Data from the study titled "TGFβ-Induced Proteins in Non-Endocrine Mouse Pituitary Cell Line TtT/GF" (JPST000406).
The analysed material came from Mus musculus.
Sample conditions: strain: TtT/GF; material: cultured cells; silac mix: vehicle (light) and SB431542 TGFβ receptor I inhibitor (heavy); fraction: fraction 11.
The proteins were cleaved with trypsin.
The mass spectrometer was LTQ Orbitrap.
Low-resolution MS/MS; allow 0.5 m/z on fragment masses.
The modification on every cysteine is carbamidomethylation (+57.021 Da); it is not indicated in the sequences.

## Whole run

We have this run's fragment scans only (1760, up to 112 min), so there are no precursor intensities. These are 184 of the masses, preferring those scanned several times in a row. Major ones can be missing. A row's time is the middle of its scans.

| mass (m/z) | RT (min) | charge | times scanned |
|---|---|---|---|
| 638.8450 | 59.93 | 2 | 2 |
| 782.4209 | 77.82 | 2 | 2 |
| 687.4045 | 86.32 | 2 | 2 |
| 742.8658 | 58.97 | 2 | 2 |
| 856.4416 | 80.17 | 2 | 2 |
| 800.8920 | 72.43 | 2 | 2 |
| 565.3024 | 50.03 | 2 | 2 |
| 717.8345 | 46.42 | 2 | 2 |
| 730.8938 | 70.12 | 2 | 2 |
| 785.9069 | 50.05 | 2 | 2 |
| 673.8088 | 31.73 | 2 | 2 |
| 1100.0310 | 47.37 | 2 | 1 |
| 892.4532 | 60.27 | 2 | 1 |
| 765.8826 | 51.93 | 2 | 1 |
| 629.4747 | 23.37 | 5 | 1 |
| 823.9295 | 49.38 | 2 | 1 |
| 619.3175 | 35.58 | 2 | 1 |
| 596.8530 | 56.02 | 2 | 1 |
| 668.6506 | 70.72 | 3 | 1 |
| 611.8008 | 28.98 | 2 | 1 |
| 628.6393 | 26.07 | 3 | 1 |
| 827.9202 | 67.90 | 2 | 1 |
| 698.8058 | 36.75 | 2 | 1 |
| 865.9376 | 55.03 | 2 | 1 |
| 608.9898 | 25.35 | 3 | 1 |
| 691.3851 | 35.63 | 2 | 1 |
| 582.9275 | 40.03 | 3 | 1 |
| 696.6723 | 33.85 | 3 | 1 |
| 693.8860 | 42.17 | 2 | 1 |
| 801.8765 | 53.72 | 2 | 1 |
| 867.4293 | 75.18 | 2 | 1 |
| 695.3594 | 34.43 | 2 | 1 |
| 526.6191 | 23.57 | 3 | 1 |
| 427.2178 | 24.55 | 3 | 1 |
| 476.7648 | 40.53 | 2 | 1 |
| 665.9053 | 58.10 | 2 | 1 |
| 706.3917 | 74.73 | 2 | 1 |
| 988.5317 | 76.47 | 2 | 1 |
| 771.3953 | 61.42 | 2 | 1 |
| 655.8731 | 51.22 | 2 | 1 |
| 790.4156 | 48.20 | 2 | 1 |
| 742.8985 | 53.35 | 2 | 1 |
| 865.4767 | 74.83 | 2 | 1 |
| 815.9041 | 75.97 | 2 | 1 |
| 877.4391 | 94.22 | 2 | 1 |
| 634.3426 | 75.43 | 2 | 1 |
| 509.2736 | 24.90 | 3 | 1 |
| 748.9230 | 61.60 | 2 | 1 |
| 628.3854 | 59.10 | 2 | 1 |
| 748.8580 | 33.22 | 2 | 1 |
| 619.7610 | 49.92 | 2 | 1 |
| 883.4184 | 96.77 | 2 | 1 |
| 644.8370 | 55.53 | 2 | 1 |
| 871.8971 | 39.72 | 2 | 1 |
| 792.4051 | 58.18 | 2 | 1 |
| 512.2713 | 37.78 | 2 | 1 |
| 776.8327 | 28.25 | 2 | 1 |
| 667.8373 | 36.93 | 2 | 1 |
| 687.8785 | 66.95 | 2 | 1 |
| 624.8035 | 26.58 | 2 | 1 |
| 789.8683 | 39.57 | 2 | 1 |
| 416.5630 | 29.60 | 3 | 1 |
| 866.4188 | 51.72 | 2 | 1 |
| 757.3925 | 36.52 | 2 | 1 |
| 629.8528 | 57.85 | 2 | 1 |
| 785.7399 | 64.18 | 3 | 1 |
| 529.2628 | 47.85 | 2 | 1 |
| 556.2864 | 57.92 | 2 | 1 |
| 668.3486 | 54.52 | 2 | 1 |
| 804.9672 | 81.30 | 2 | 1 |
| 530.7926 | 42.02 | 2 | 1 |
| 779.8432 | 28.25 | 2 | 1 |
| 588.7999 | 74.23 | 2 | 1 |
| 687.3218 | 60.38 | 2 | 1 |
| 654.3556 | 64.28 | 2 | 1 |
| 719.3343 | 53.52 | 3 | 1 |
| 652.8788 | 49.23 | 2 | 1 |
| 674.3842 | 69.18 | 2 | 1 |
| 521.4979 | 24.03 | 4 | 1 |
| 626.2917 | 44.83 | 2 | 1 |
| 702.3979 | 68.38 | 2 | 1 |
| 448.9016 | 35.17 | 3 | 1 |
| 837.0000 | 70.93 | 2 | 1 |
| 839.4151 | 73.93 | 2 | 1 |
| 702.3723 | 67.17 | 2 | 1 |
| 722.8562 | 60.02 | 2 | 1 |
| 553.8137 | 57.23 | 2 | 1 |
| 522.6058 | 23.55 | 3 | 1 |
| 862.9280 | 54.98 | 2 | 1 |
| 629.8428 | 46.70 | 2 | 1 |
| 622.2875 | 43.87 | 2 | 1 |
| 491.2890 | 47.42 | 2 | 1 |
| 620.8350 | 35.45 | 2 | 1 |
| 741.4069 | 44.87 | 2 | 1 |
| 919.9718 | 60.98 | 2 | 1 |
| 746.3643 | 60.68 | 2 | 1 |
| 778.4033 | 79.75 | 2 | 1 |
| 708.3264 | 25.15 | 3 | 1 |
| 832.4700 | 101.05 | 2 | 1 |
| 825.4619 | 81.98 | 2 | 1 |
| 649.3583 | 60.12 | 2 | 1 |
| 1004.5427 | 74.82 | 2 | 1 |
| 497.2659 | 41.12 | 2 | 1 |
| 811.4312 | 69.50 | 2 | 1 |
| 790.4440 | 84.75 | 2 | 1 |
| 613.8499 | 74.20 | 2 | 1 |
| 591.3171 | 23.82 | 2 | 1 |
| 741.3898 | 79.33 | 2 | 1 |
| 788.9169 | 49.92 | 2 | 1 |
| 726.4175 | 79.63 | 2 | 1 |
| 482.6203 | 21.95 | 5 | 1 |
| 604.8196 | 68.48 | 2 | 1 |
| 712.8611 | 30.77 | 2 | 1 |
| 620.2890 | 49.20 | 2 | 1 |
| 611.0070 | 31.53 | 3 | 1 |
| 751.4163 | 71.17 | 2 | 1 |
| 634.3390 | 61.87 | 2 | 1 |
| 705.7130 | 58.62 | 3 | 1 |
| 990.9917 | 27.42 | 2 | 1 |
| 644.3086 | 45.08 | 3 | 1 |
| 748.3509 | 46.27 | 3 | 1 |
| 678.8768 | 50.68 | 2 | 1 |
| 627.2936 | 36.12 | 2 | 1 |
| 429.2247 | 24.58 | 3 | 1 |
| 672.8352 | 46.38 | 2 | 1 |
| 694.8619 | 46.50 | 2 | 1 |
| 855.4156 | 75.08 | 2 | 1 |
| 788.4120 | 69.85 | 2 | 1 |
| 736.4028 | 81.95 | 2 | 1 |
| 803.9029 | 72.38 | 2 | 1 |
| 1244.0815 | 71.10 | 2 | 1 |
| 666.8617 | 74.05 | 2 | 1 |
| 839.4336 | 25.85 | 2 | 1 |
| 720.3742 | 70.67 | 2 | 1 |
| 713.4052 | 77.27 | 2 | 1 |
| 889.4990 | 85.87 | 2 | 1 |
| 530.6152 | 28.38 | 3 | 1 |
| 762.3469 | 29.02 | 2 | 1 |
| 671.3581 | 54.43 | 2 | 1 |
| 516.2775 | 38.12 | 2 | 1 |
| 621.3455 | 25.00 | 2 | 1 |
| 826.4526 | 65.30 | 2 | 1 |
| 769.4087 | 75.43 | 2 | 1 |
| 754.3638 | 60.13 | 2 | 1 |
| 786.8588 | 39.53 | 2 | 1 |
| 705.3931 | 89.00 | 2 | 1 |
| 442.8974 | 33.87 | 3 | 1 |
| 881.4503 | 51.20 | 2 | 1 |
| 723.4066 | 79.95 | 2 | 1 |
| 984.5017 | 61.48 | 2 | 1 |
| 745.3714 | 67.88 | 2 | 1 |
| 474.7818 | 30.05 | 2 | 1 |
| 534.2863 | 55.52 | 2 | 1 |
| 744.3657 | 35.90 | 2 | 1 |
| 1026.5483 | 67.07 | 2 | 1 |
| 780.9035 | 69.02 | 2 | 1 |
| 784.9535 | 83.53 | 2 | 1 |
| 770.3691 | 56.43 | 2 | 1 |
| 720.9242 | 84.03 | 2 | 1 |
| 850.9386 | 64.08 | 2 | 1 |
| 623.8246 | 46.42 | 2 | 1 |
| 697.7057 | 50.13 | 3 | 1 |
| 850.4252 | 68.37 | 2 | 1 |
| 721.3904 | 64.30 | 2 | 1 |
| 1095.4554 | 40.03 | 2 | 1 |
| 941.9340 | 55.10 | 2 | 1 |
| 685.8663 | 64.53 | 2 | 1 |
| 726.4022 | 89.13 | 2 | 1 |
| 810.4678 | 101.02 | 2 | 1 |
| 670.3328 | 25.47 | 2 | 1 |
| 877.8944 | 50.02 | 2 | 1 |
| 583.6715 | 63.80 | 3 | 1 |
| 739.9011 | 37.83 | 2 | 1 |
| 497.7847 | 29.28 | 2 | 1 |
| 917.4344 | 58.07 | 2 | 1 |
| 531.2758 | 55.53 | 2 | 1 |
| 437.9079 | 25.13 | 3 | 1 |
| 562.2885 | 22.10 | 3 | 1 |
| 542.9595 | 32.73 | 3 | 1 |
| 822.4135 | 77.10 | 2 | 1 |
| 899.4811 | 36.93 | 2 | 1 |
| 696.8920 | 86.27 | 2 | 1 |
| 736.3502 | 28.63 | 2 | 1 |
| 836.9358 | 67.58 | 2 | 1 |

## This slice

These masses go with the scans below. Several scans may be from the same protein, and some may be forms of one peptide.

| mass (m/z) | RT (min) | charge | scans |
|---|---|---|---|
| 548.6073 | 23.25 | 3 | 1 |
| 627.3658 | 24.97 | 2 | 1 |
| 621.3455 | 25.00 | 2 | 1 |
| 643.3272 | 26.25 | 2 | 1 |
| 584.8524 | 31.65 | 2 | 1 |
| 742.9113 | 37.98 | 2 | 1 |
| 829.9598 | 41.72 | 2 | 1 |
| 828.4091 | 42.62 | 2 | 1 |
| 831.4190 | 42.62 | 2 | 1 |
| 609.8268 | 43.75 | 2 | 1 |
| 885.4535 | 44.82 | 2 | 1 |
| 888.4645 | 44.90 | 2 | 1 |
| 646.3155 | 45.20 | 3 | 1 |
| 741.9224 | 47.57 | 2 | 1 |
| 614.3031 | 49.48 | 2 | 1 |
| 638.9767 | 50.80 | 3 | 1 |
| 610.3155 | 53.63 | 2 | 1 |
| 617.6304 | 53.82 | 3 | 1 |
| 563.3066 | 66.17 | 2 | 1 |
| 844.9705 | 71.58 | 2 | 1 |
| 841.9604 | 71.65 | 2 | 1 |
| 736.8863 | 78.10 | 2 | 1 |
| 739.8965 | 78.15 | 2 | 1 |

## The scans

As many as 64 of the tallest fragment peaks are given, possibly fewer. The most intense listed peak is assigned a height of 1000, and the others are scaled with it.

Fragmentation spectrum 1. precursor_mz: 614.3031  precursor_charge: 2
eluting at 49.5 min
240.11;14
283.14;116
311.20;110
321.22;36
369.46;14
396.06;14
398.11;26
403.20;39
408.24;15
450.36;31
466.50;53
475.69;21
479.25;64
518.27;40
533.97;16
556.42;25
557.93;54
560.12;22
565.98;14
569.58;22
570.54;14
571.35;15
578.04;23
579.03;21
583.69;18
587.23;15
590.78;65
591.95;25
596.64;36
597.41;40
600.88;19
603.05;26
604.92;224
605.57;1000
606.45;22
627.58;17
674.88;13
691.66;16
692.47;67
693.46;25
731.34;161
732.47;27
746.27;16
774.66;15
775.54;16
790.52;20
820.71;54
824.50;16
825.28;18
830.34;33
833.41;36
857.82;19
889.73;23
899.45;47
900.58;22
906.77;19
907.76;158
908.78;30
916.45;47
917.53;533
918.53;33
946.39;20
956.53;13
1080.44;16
Peak identities:
| m/z | ion |
|---|---|
| 283.14 | a2 |
| 311.20 | b2 |
| 398.11 | b3 |
| 403.20 | y3 |
| 479.25 | b4-H2O |
| 518.27 | y4 |
| 605.57 | prec-H2O^2 |
| 692.47 | b6-H2O |
| 731.34 | y6 |
| 732.47 | y6 iso1 |
| 830.34 | y7 |
| 899.45 | y8-H2O |
| 900.58 | y8-H2O iso1 |
| 917.53 | y8 |
| 918.53 | y8 iso1 |
Interpretation: FYSVNVDYSK(+6.02) - almost certain, 99%
From: Cytochrome c oxidase subunit NDUFA4 (Ndufa4, Q62425)

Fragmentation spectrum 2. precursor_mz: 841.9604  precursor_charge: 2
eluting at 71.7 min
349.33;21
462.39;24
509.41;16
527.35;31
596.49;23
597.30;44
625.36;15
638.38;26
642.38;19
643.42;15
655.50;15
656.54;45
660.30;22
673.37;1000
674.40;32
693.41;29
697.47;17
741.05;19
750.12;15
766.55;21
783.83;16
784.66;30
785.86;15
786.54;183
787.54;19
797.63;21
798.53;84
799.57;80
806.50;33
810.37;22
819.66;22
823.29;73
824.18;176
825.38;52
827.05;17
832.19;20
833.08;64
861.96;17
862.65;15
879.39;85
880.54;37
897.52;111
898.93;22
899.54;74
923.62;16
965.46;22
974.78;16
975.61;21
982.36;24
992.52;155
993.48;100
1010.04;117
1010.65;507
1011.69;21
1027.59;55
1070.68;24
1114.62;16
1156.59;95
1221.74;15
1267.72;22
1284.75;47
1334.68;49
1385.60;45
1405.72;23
Peak identities:
| m/z | ion |
|---|---|
| 349.33 | y3 |
| 462.39 | y4 |
| 527.35 | b5 |
| 638.38 | b6-H2O |
| 673.37 | y6 |
| 674.40 | y6 iso1 |
| 693.41 | y12^2 |
| 766.55 | b7-H2O |
| 786.54 | y7 |
| 787.54 | y7 iso1 |
| 798.53 | y14^2 |
| 833.08 | prec-H2O^2 |
| 879.39 | b8-H2O |
| 897.52 | b8 |
| 899.54 | y8 |
| 992.52 | b9-H2O |
| 1010.65 | b9 |
| 1011.69 | b9 iso1 |
| 1027.59 | y9 |
| 1156.59 | y10 |
| 1267.72 | y11-NH3 |
| 1284.75 | y11 |
| 1334.68 | b12 |
| 1385.60 | y12 |
| 1405.72 | b13 |
Interpretation: SPLTQEQLIPNLAMK - almost certain, 99%
From: E3 ubiquitin-protein ligase CHIP (Stub1, Q9WUD1)

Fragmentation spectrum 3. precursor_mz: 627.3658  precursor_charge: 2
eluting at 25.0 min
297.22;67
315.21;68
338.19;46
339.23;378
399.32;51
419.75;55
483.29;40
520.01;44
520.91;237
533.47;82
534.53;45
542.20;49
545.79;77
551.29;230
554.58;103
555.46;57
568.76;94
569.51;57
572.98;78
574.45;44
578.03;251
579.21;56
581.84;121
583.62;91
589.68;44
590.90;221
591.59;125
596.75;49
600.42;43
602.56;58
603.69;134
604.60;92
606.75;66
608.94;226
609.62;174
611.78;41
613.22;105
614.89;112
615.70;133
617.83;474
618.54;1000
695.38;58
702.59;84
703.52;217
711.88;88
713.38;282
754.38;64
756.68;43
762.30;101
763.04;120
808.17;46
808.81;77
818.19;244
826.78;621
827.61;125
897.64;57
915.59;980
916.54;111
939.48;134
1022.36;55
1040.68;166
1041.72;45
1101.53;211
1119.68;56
Peak identities:
| m/z | ion |
|---|---|
| 297.22 | b3-H2O |
| 315.21 | b3 |
| 339.23 | y3 |
| 520.91 | y9^2 |
| 551.29 | y5 |
| 578.03 | y10^2 |
| 618.54 | prec-H2O^2 |
| 695.38 | y6-H2O |
| 703.52 | b6 |
| 713.38 | y6 |
| 897.64 | b8-H2O |
| 915.59 | b8 |
| 916.54 | b8 iso1 |
| 939.48 | y8 |
| 1040.68 | y9 |
| 1041.72 | y9 iso1 |
| 1101.53 | b10 |
Interpretation: VNTLIR(+6.02)PDGEK(+6.02) - almost certain, 99%
From: Large ribosomal subunit protein uL23 (Rpl23a, P62751)

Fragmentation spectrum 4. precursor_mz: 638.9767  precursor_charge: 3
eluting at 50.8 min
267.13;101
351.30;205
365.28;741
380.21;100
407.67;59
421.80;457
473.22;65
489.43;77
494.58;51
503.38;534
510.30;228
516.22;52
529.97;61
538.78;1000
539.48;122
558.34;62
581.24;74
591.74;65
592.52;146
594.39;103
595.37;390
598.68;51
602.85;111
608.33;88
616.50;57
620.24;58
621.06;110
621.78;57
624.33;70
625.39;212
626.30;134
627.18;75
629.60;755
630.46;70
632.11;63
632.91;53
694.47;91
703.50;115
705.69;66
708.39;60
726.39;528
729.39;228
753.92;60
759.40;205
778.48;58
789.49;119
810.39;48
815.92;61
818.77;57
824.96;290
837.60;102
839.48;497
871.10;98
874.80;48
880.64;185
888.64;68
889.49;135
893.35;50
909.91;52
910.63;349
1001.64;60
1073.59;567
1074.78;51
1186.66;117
Peak identities:
| m/z | ion |
|---|---|
| 267.13 | b2 |
| 365.28 | b6^2 |
| 380.21 | b3-H2O |
| 421.80 | b7^2 |
| 503.38 | b8^2 |
| 510.30 | y4 |
| 538.78 | b9^2 |
| 595.37 | b10^2 |
| 608.33 | y5-NH3 |
| 625.39 | y5 |
| 694.47 | b12-H2O^2 |
| 703.50 | b12^2 |
| 708.39 | y6-H2O |
| 726.39 | y6 |
| 729.39 | b6 |
| 753.92 | b13^2 |
| 759.40 | y13^2 |
| 789.49 | b14^2 |
| 815.92 | y14-H2O^2 |
| 824.96 | y14^2 |
| 839.48 | y7 |
| 871.10 | b15^2 |
| 880.64 | y15-H2O^2 |
| 889.49 | y15^2 |
| 910.63 | y8 |
| 1073.59 | y9 |
| 1074.78 | y9 iso1 |
| 1186.66 | y10 |
Interpretation: HEMPPHIYAITDTAYR - almost certain, 99%
From: Myosin-9 (Myh9, Q8VDD5)

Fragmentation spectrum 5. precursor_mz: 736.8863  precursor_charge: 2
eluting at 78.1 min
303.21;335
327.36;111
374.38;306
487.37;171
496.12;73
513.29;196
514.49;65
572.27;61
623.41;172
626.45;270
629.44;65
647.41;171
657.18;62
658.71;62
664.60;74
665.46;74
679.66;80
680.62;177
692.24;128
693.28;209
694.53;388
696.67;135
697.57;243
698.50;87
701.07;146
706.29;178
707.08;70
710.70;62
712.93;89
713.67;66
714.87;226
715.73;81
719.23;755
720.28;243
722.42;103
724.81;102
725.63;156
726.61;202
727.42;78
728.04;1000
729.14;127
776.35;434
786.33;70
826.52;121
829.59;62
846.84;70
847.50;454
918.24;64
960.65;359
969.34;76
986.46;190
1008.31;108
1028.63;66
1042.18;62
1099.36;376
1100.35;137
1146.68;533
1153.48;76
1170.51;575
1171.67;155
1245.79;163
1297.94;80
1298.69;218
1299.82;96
Peak identities:
| m/z | ion |
|---|---|
| 303.21 | y2 |
| 327.36 | b3 |
| 374.38 | y3 |
| 487.37 | y4 |
| 513.29 | b4 |
| 514.49 | b4 iso1 |
| 623.41 | y10^2 |
| 626.45 | b5 |
| 629.44 | y5-H2O |
| 647.41 | y5 |
| 697.57 | b6 |
| 698.50 | b6 iso1 |
| 728.04 | prec-H2O^2 |
| 776.35 | y6 |
| 826.52 | b7 |
| 829.59 | y7-H2O |
| 847.50 | y7 |
| 960.65 | y8 |
| 986.46 | b8 |
| 1146.68 | y9 |
| 1170.51 | b10 |
| 1171.67 | b10 iso1 |
| 1245.79 | y10 |
| 1298.69 | b11 |
| 1299.82 | b11 iso1 |
Interpretation: NIVWIAECIAQR - almost certain, 99%
From: V-type proton ATPase subunit d 1 (Atp6v0d1, P51863)

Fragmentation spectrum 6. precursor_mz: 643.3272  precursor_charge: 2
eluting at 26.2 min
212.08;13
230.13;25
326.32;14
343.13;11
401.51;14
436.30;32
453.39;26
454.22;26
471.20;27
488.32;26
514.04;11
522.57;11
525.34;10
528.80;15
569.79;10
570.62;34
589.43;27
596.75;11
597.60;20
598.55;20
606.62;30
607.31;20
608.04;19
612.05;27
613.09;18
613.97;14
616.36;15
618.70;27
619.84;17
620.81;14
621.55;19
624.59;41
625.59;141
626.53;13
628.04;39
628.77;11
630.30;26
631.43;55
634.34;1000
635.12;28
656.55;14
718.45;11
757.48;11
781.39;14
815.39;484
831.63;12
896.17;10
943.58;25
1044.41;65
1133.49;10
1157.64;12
Peak identities:
| m/z | ion |
|---|---|
| 453.39 | b4-H2O |
| 454.22 | b4-NH3 |
| 488.32 | y4 |
| 589.43 | y5 |
| 634.34 | prec-H2O^2 |
| 815.39 | y7 |
| 943.58 | y8 |
| 1044.41 | y9 |
Interpretation: QLTQPETSYGR(+6.02) - almost certain, 99%
From: Drebrin-like protein (Dbnl, Q62418)

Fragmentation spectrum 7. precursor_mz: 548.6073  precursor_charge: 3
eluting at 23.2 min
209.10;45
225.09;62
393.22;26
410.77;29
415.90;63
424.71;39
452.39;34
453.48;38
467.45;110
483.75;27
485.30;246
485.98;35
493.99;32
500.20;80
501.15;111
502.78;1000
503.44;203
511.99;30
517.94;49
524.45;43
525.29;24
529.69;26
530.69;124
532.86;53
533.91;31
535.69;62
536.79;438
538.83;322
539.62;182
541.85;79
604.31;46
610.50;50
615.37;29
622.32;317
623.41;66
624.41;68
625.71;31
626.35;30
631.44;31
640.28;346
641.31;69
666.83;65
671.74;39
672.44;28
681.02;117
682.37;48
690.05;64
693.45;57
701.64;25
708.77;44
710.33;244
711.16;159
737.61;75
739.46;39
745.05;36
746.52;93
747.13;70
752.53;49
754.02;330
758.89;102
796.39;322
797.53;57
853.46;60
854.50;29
Peak identities:
| m/z | ion |
|---|---|
| 225.09 | b2 |
| 467.45 | y9^2 |
| 502.78 | y10^2 |
| 622.32 | y13-H2O^2 or b7-H2O |
| 640.28 | b7 |
| 641.31 | b7 iso1 |
| 666.83 | y14^2 |
| 681.02 | b15-H2O^2 |
| 710.33 | y15^2 |
| 739.46 | y7 |
| 746.52 | b16^2 |
| 754.02 | y16^2 |
| 796.39 | y8 |
| 797.53 | y8 iso1 |
Interpretation: HSSAAADAHGEGSSLLK(+6.02) - almost certain, 99%
From: Oxidation resistance protein 1 (Oxr1, Q4KMM3)

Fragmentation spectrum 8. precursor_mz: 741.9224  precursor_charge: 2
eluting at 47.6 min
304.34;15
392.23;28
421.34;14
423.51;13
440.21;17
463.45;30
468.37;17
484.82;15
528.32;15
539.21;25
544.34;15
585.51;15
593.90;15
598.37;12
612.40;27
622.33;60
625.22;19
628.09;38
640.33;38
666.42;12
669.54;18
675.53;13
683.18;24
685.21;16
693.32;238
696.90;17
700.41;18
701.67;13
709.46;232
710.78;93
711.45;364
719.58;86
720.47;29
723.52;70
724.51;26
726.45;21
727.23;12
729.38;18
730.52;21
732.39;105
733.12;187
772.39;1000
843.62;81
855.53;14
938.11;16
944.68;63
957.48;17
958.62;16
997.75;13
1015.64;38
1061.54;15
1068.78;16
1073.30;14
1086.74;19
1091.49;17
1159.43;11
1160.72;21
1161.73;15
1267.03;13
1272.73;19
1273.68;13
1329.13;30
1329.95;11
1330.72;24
Peak identities:
| m/z | ion |
|---|---|
| 392.23 | y3 |
| 463.45 | y4 |
| 539.21 | b6 |
| 612.40 | a7 |
| 622.33 | b7-H2O |
| 640.33 | b7 |
| 693.32 | b8-H2O |
| 711.45 | b8 |
| 733.12 | prec-H2O^2 |
| 772.39 | y7 |
| 843.62 | y8 |
| 944.68 | y9 |
| 1015.64 | y10 |
| 1160.72 | a13 |
Interpretation: LLAVAATAPPDAPNR(+6.02) - almost certain, 99%
From: Vinculin (Vcl, Q64727)

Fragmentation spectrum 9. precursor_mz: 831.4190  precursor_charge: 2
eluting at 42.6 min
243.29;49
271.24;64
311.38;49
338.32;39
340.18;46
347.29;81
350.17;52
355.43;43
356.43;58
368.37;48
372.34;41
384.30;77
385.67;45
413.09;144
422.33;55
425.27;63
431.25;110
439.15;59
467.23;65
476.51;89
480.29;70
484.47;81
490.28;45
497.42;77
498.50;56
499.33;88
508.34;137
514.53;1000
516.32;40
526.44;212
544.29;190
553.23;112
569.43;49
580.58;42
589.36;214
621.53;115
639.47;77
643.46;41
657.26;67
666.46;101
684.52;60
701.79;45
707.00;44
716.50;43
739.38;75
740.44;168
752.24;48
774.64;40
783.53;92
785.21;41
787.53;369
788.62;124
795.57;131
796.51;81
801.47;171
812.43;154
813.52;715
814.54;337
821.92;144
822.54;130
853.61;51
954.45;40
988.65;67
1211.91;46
Peak identities:
| m/z | ion |
|---|---|
| 350.17 | b3 |
| 508.34 | y5-NH3 |
| 639.47 | y6 |
| 740.44 | y7 |
| 822.54 | prec-H2O^2 |
| 853.61 | y8 |
| 954.45 | y9 |
Interpretation: TFTTQETITNAETAK(+6.02) - about even, 60%; anything else - about even, 40%
From: Glucose-6-phosphate isomerase (Gpi, P06745), if the peptide is right

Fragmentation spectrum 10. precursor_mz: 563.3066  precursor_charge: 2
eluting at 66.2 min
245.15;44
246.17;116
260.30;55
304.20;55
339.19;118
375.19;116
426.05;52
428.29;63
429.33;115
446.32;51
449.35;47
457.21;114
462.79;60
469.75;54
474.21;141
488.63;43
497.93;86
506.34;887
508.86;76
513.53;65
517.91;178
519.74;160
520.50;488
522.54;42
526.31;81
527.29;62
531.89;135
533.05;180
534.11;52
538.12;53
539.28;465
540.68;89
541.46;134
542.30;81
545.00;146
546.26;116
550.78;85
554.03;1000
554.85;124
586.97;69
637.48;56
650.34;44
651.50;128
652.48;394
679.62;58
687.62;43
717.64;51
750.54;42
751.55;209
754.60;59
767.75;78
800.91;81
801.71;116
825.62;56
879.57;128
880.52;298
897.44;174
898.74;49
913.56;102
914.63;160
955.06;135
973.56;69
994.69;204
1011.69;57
Peak identities:
| m/z | ion |
|---|---|
| 246.17 | b2 |
| 339.19 | y2 |
| 375.19 | b3 |
| 446.32 | a4 |
| 457.21 | b4-NH3 |
| 474.21 | b4 |
| 497.93 | y8^2 |
| 539.28 | y4 |
| 554.03 | prec-H2O^2 |
| 652.48 | y5 |
| 751.55 | y6 |
| 880.52 | y7 |
| 973.56 | b8 |
| 994.69 | y8 |
Interpretation: MNEVISLWK(+6.02) - almost certain, 99%
From: Spectrin alpha chain, non-erythrocytic 1 (Sptan1, P16546)

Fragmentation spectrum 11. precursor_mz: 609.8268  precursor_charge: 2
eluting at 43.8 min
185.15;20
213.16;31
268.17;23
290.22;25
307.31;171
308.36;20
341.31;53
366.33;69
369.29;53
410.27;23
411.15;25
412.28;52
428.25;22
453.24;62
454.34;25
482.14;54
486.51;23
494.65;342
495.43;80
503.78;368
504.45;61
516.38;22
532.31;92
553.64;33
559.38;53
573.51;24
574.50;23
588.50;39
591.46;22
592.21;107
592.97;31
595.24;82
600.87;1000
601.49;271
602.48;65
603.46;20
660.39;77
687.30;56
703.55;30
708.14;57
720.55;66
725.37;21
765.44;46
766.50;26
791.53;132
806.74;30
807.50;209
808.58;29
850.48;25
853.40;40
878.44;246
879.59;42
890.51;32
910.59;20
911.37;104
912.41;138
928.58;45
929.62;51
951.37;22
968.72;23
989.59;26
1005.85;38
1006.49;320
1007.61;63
Peak identities:
| m/z | ion |
|---|---|
| 185.15 | a2 |
| 213.16 | b2 |
| 268.17 | y2 |
| 341.31 | b3 |
| 369.29 | y3 |
| 412.28 | b4 |
| 503.78 | y8^2 |
| 532.31 | y4 |
| 559.38 | b5 |
| 600.87 | prec-H2O^2 |
| 660.39 | y5 |
| 807.50 | y6 |
| 808.58 | y6 iso1 |
| 850.48 | b7 |
| 878.44 | y7 |
| 879.59 | y7 iso1 |
| 989.59 | y8-NH3 |
| 1006.49 | y8 |
| 1007.61 | y8 iso1 |
Interpretation: LVQAFQYTDK(+6.02) - almost certain, 99%
From: Peroxiredoxin-4 (Prdx4, O08807)

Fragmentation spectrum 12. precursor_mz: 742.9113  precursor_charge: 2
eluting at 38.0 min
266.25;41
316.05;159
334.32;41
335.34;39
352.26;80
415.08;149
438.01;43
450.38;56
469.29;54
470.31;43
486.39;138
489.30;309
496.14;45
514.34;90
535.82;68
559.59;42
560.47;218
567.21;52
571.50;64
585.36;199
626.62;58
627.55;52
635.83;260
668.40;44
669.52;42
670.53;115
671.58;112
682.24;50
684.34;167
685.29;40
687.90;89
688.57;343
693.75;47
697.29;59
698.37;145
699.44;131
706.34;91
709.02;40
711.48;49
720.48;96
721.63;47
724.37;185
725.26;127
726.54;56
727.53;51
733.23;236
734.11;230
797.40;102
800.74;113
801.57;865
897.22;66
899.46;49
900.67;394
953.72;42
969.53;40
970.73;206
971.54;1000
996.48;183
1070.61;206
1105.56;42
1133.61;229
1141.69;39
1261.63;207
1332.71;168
Peak identities:
| m/z | ion |
|---|---|
| 316.05 | a3 |
| 334.32 | y3-H2O |
| 352.26 | y3 |
| 415.08 | b4 |
| 486.39 | y9^2 or a5 |
| 489.30 | y4 |
| 496.14 | b5-H2O |
| 514.34 | b5 |
| 535.82 | y10^2 |
| 560.47 | y5 |
| 567.21 | b6-H2O |
| 571.50 | y11^2 |
| 585.36 | b6 |
| 635.83 | y12^2 |
| 670.53 | y6-H2O |
| 684.34 | b7 |
| 685.29 | b7 iso1 |
| 688.57 | y6 |
| 797.40 | b8 |
| 801.57 | y7 |
| 900.67 | y8 |
| 971.54 | y9 |
| 996.48 | b10 |
| 1070.61 | y10 |
| 1105.56 | a11 |
| 1133.61 | b11 |
| 1141.69 | y11 |
| 1261.63 | b12 |
| 1332.71 | b13 |
Interpretation: VDEAVAVLQAHQAK(+6.02) - almost certain, 99%
From: Polyadenylate-binding protein 1 (Pabpc1, P29341)

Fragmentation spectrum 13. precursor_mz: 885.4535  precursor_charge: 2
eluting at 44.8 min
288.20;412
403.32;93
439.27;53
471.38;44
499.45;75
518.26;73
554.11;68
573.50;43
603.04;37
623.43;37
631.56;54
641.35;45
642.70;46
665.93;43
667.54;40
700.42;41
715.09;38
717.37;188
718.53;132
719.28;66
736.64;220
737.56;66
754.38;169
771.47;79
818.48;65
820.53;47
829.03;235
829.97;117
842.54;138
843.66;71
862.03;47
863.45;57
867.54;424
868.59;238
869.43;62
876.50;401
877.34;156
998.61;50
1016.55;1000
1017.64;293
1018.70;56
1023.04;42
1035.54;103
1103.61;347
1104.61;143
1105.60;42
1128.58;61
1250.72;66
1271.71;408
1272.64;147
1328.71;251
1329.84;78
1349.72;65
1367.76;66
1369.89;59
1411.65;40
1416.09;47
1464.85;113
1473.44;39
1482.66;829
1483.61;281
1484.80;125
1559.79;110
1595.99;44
Peak identities:
| m/z | ion |
|---|---|
| 288.20 | y2 |
| 403.32 | y3 |
| 471.38 | a6 |
| 573.50 | y5 |
| 700.42 | y7-NH3 |
| 717.37 | y7 |
| 754.38 | b9 |
| 818.48 | y8 |
| 829.03 | y18^2 |
| 876.50 | prec-H2O^2 |
| 998.61 | y10-H2O |
| 1016.55 | y10 |
| 1017.64 | y10 iso1 |
| 1035.54 | b12-H2O |
| 1103.61 | y11 |
| 1104.61 | y11 iso1 |
| 1250.72 | b15-H2O |
| 1271.71 | y13 |
| 1272.64 | y13 iso1 |
| 1328.71 | y14 |
| 1329.84 | y14 iso1 |
| 1349.72 | b16-H2O |
| 1367.76 | b16 |
| 1464.85 | b17-H2O |
| 1482.66 | b17 |
| 1483.61 | b17 iso1 |
| 1559.79 | y17 |
Interpretation: LPSGSGPASPTTGSAVDIR - almost certain, 99%
From: AHNAK nucleoprotein (Ahnak, E9Q616)

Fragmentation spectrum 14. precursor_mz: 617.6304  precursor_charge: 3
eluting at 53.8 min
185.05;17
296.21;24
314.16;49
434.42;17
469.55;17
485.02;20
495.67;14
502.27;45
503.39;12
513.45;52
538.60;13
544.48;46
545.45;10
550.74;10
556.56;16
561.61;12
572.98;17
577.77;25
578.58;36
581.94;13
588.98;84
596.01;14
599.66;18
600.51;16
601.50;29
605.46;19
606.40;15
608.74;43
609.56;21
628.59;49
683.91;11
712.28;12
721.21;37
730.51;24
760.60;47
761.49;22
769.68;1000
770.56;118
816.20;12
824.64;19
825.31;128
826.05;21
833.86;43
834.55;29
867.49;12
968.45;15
Peak identities:
| m/z | ion |
|---|---|
| 296.21 | b3-H2O |
| 314.16 | b3 |
| 502.27 | y4 |
| 503.39 | y4 iso1 |
| 513.45 | y13^3 |
| 577.77 | y9^2 |
| 588.98 | y15^3 |
| 601.50 | y5 |
| 628.59 | y10^2 |
| 721.21 | y12^2 |
| 730.51 | y6 |
| 760.60 | y13-H2O^2 |
| 769.68 | y13^2 |
| 825.31 | y14-H2O^2 or y14-NH3^2 |
| 833.86 | y14^2 |
Interpretation: SPEPGQTWTHEVFSSR(+6.02) - almost certain, 99%
From: AHNAK nucleoprotein (Ahnak, E9Q616)

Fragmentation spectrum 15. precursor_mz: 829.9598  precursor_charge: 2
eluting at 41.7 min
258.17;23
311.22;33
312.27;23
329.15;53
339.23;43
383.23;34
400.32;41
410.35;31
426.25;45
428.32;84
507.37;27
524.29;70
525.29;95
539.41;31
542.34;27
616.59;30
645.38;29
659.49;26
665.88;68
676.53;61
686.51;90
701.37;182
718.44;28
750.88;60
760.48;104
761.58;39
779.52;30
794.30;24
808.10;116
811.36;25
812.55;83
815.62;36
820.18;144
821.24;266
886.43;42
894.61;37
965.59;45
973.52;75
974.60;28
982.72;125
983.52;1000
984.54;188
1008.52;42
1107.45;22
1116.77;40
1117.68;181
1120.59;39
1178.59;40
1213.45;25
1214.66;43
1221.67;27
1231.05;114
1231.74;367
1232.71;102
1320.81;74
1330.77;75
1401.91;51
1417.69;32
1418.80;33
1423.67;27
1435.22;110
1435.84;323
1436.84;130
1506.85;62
Peak identities: no assignments
Interpretation: none found

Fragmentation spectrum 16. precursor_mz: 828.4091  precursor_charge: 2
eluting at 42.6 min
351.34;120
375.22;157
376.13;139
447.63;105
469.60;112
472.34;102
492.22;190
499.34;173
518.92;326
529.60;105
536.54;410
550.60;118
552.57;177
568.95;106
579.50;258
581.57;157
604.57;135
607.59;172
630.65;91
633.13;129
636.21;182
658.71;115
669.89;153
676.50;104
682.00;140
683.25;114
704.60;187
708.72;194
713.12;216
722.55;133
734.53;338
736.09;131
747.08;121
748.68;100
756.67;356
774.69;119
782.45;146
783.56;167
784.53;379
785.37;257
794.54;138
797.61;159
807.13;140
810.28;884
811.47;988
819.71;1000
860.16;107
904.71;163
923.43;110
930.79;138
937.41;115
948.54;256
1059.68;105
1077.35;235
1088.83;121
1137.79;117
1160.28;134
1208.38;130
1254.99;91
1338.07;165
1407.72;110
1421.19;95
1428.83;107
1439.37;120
Peak identities:
| m/z | ion |
|---|---|
| 579.50 | b5 |
| 704.60 | y13^2 |
| 734.53 | y7 |
| 819.71 | prec-H2O^2 |
| 904.71 | b8-H2O |
| 948.54 | y9 |
| 1059.68 | y10-H2O |
| 1137.79 | b10 |
| 1407.72 | y13 |
Interpretation: TFTTQETITNAETAK - almost certain, 99%
From: Glucose-6-phosphate isomerase (Gpi, P06745)

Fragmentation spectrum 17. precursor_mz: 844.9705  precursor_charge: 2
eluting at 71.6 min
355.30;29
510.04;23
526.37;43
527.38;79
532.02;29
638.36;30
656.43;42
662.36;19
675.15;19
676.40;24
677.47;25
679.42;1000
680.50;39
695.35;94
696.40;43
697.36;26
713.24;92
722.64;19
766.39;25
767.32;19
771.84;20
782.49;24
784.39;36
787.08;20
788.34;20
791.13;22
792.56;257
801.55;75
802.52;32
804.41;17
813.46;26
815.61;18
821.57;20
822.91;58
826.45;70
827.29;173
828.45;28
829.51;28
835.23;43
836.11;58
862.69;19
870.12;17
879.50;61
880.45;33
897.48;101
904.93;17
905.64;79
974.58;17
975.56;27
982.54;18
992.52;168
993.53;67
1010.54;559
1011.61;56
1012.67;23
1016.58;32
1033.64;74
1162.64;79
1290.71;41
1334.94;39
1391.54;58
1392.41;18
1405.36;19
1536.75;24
Compared with scan 2, this peptide measures about 6.02 Da heavier. Recurring here: scan 2's b5, b8 and b9. Moved by the same mass: scan 2's y3 to 355.30, y6 to 679.42, y7 to 792.56, y8 to 905.64, y9 to 1033.64.
Peak identities:
| m/z | ion |
|---|---|
| 355.30 | y3 |
| 527.38 | b5 |
| 638.36 | b6-H2O |
| 656.43 | b6 |
| 679.42 | y6 |
| 680.50 | y6 iso1 |
| 766.39 | b7-H2O |
| 784.39 | b7 |
| 792.56 | y7 |
| 801.55 | y14^2 |
| 836.11 | prec-H2O^2 |
| 879.50 | b8-H2O |
| 897.48 | b8 |
| 905.64 | y8 |
| 992.52 | b9-H2O |
| 1010.54 | b9 |
| 1011.61 | b9 iso1 |
| 1016.58 | y9-NH3 |
| 1033.64 | y9 |
| 1162.64 | y10 |
| 1290.71 | y11 |
| 1536.75 | b14 |
Interpretation: SPLTQEQLIPNLAMK(+6.02) - almost certain, 99%
From: E3 ubiquitin-protein ligase CHIP (Stub1, Q9WUD1)

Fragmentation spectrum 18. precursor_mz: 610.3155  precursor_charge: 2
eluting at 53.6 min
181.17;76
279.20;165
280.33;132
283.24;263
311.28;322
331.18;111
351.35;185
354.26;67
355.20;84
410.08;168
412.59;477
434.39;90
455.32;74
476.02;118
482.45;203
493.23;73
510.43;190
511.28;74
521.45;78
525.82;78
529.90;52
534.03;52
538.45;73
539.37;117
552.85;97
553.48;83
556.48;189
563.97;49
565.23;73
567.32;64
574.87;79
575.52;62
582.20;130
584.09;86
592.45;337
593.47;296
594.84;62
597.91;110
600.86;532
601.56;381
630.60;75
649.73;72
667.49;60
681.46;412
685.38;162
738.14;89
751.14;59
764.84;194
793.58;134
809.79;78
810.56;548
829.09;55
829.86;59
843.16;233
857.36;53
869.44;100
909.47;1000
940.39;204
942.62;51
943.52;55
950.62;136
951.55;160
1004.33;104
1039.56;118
Peak identities:
| m/z | ion |
|---|---|
| 181.17 | y1 |
| 280.33 | y2 |
| 283.24 | a2 |
| 311.28 | b2 |
| 351.35 | y3 |
| 455.32 | y9^2 |
| 482.45 | y4 |
| 521.45 | b4-H2O |
| 539.37 | b4 |
| 553.48 | y5 |
| 592.45 | b5-H2O or y6-H2O |
| 600.86 | prec-H2O^2 |
| 667.49 | b6 |
| 681.46 | y7 |
| 810.56 | y8 |
| 869.44 | b8 |
| 909.47 | y9 |
| 940.39 | b9 |
| 1039.56 | b10 |
Interpretation: YFVEAGAMAVR(+6.02) - almost certain, 99%
From: T-complex protein 1 subunit alpha (Tcp1, P11983)

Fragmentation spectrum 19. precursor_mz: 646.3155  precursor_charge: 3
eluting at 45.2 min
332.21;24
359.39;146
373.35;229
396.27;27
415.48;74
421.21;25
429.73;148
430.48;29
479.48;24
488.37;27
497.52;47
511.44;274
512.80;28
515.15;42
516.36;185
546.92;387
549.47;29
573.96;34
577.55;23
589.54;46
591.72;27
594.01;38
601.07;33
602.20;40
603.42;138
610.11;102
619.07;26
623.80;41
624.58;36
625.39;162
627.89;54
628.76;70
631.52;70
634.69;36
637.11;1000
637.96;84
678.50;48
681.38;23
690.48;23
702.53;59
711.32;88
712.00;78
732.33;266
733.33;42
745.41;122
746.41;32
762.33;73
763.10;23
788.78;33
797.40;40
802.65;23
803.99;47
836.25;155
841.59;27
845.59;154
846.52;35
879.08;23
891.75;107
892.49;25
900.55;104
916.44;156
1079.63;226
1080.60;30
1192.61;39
Peak identities:
| m/z | ion |
|---|---|
| 373.35 | b6^2 |
| 396.27 | b3-H2O |
| 415.48 | y3 |
| 429.73 | b7^2 |
| 511.44 | b8^2 or b4 |
| 516.36 | y4 |
| 546.92 | b9^2 |
| 603.42 | b10^2 |
| 631.52 | y5 |
| 711.32 | b12^2 |
| 732.33 | y6 |
| 733.33 | y6 iso1 |
| 745.41 | b6 |
| 746.41 | b6 iso1 |
| 836.25 | y14^2 |
| 845.59 | y7 |
| 846.52 | y7 iso1 |
| 879.08 | b15^2 |
| 891.75 | y15-H2O^2 |
| 900.55 | y15^2 |
| 916.44 | y8 |
| 1079.63 | y9 |
| 1080.60 | y9 iso1 |
| 1192.61 | y10 |
Interpretation: HEM(+15.99)PPHIYAITDTAYR(+6.02) - highly likely, 95%
From: Myosin-9 (Myh9, Q8VDD5)

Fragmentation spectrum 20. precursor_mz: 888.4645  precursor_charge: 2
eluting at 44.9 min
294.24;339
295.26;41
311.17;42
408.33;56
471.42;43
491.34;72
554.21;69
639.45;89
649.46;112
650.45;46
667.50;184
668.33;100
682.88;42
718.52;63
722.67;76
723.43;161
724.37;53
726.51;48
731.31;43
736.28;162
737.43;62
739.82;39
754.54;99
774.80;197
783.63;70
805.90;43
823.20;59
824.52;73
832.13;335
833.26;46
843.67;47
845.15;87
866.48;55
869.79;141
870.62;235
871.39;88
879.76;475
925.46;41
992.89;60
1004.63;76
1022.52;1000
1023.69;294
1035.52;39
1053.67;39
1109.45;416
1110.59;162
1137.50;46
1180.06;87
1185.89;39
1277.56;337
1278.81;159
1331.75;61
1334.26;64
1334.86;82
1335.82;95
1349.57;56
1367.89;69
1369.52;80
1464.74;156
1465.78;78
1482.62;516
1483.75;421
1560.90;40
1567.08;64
Against scan 13, the neutral mass is about 6.02 Da heavier. The peaks in common include that scan's b9, b16 and b17. Moved by the same mass: scan 13's y2 to 294.24, y7 to 723.43, y8 to 824.52, y10 to 1022.52, y11 to 1109.45.
Peak identities:
| m/z | ion |
|---|---|
| 294.24 | y2 |
| 471.42 | a6 |
| 491.34 | y4-NH3 |
| 639.45 | a8 or y13^2 |
| 649.46 | b8-H2O or y6-NH3 |
| 667.50 | b8 |
| 668.33 | b8 iso1 |
| 723.43 | y7 |
| 724.37 | y7 iso1 |
| 736.28 | b9-H2O |
| 737.43 | b9-H2O iso1 |
| 739.82 | y16^2 |
| 754.54 | b9 |
| 783.63 | y17^2 |
| 824.52 | y8 |
| 832.13 | y18^2 |
| 879.76 | prec-H2O^2 |
| 925.46 | y9 |
| 1004.63 | y10-H2O |
| 1022.52 | y10 |
| 1023.69 | y10 iso1 |
| 1035.52 | b12-H2O |
| 1053.67 | b12 |
| 1109.45 | y11 |
| 1277.56 | y13 |
| 1334.86 | y14 |
| 1349.57 | b16-H2O |
| 1367.89 | b16 |
| 1464.74 | b17-H2O |
| 1465.78 | b17-H2O iso1 |
| 1482.62 | b17 |
| 1483.75 | b17 iso1 |
Interpretation: LPSGSGPASPTTGSAVDIR(+6.02) - almost certain, 99%
From: AHNAK nucleoprotein (Ahnak, E9Q616)

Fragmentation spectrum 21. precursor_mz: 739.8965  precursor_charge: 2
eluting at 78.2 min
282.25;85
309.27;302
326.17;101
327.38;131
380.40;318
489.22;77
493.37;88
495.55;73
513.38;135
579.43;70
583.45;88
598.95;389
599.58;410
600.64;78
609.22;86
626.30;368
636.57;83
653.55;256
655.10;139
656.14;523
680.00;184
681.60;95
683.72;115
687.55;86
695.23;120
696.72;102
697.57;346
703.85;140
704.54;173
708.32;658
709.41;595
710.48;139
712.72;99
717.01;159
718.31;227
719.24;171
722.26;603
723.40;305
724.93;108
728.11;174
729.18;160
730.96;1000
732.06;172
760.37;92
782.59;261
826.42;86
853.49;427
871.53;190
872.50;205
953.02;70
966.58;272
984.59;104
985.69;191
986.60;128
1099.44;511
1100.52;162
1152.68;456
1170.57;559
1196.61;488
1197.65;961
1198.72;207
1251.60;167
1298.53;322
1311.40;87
Against scan 5, this peptide measures about 6.02 Da heavier. Shared peaks include scan 5's b3, b4, b6, b7, b10 and b11. Shifted by that mass: scan 5's y2 to 309.27, y3 to 380.40, y4 to 493.37, y5 to 653.55, y6 to 782.59.
Peak identities:
| m/z | ion |
|---|---|
| 309.27 | y2 |
| 327.38 | b3 |
| 380.40 | y3 |
| 493.37 | y4 |
| 495.55 | b4-H2O |
| 513.38 | b4 |
| 609.22 | b5-NH3 |
| 626.30 | b5 or y10^2 |
| 653.55 | y5 |
| 697.57 | b6 |
| 730.96 | prec-H2O^2 |
| 782.59 | y6 |
| 826.42 | b7 |
| 853.49 | y7 |
| 966.58 | y8 |
| 1099.44 | b9 |
| 1100.52 | b9 iso1 |
| 1152.68 | y9 |
| 1170.57 | b10 |
| 1251.60 | y10 |
| 1298.53 | b11 |
Interpretation: NIVWIAECIAQR(+6.02) - almost certain, 99%
From: V-type proton ATPase subunit d 1 (Atp6v0d1, P51863)

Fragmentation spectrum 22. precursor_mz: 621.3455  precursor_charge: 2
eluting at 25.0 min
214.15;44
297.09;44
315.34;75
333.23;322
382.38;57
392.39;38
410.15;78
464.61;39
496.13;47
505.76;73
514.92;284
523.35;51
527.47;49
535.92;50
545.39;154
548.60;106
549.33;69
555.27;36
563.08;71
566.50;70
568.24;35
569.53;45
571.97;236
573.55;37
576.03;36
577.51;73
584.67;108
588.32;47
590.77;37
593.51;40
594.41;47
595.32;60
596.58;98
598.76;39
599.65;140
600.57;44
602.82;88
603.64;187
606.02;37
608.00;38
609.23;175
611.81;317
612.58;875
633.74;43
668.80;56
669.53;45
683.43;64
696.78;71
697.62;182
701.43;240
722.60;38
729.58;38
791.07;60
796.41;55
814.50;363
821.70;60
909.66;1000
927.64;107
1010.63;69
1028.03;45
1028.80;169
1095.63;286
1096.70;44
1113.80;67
Against scan 3, the neutral mass is about 12.04 Da lighter. Shifted by that mass, divided by the ion's charge: scan 3's y6 to 701.43, y8 to 927.64, y9 to 1028.80, y9^2 to 514.92, y10^2 to 571.97.
Peak identities:
| m/z | ion |
|---|---|
| 214.15 | b2 |
| 333.23 | y3 |
| 514.92 | y9^2 |
| 523.35 | b5-H2O |
| 527.47 | y5-H2O |
| 545.39 | y5 |
| 548.60 | b10^2 |
| 571.97 | y10^2 |
| 612.58 | prec-H2O^2 |
| 669.53 | a6 |
| 683.43 | y6-H2O |
| 697.62 | b6 |
| 701.43 | y6 |
| 814.50 | y7 |
| 909.66 | b8 |
| 927.64 | y8 |
| 1010.63 | y9-H2O |
| 1028.80 | y9 |
| 1095.63 | b10 |
| 1096.70 | b10 iso1 |
Interpretation: VNTLIRPDGEK - almost certain, 99%
From: Large ribosomal subunit protein uL23 (Rpl23a, P62751)

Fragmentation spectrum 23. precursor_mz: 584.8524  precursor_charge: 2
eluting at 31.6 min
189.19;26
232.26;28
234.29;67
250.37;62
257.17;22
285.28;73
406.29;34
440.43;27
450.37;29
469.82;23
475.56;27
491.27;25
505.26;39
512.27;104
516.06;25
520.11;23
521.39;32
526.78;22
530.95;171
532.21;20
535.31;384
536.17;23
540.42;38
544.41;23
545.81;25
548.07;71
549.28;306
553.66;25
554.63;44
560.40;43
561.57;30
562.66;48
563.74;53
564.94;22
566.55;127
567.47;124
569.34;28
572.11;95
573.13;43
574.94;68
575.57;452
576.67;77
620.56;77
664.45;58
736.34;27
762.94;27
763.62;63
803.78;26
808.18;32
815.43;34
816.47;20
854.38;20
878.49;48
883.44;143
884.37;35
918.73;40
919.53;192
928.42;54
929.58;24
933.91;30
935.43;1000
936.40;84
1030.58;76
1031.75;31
Peak identities:
| m/z | ion |
|---|---|
| 232.26 | y2-H2O |
| 234.29 | b2 |
| 250.37 | y2 |
| 406.29 | b4 |
| 450.37 | y4 |
| 505.26 | b5 |
| 535.31 | y10^2 |
| 549.28 | y5 |
| 575.57 | prec-H2O^2 |
| 620.56 | b6 |
| 664.45 | y6 |
| 763.62 | y7 |
| 878.49 | y8 |
| 919.53 | b9 |
| 935.43 | y9 |
| 936.40 | y9 iso1 |
Interpretation: VK(+6.02)GDVDVSLPK(+6.02) - almost certain, 99%
From: AHNAK nucleoprotein (Ahnak, E9Q616)

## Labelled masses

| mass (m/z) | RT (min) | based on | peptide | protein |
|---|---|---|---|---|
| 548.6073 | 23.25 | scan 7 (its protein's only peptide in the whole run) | HSSAAADAHGEGSSLLK(+6.02) | Oxr1 (rests on one peptide) |
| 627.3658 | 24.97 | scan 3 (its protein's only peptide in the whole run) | VNTLIR(+6.02)PDGEK(+6.02) | Rpl23a (rests on one peptide) |
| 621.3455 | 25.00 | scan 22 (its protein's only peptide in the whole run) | VNTLIRPDGEK | Rpl23a (rests on one peptide) |
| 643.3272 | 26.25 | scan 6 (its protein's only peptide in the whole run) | QLTQPETSYGR(+6.02) | Dbnl (rests on one peptide) |
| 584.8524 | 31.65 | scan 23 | VK(+6.02)GDVDVSLPK(+6.02) | Ahnak |
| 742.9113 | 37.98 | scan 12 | VDEAVAVLQAHQAK(+6.02) | Pabpc1 |
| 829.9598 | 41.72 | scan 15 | unlabelled | - |
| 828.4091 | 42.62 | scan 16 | TFTTQETITNAETAK | Gpi |
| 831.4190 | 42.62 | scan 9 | TFTTQETITNAETAK(+6.02) (uncertain) | Gpi, if the peptide is right |
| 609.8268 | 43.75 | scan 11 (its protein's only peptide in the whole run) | LVQAFQYTDK(+6.02) | Prdx4 (rests on one peptide) |
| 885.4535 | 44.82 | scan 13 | LPSGSGPASPTTGSAVDIR | Ahnak |
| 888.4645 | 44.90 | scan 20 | LPSGSGPASPTTGSAVDIR(+6.02) | Ahnak |
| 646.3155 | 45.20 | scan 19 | HEM(+15.99)PPHIYAITDTAYR(+6.02) | Myh9 |
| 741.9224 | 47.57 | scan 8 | LLAVAATAPPDAPNR(+6.02) | Vcl |
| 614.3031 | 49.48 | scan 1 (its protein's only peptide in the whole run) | FYSVNVDYSK(+6.02) | Ndufa4 (rests on one peptide) |
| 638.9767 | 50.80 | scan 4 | HEMPPHIYAITDTAYR | Myh9 |
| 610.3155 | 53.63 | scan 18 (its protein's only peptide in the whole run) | YFVEAGAMAVR(+6.02) | Tcp1 (rests on one peptide) |
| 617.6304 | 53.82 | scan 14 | SPEPGQTWTHEVFSSR(+6.02) | Ahnak |
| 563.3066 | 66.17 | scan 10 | MNEVISLWK(+6.02) | Sptan1 |
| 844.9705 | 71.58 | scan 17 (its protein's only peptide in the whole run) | SPLTQEQLIPNLAMK(+6.02) | Stub1 (rests on one peptide) |
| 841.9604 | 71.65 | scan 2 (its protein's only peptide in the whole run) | SPLTQEQLIPNLAMK | Stub1 (rests on one peptide) |
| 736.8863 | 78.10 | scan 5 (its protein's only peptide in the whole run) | NIVWIAECIAQR | Atp6v0d1 (rests on one peptide) |
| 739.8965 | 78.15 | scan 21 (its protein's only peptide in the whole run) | NIVWIAECIAQR(+6.02) | Atp6v0d1 (rests on one peptide) |

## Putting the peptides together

- Scans 13, 14, 20 and 23: 3 peptides of AHNAK nucleoprotein (Ahnak, E9Q616). These scans cover residues 94-109, 209-227 and 1332-1342 of its 5656 residues.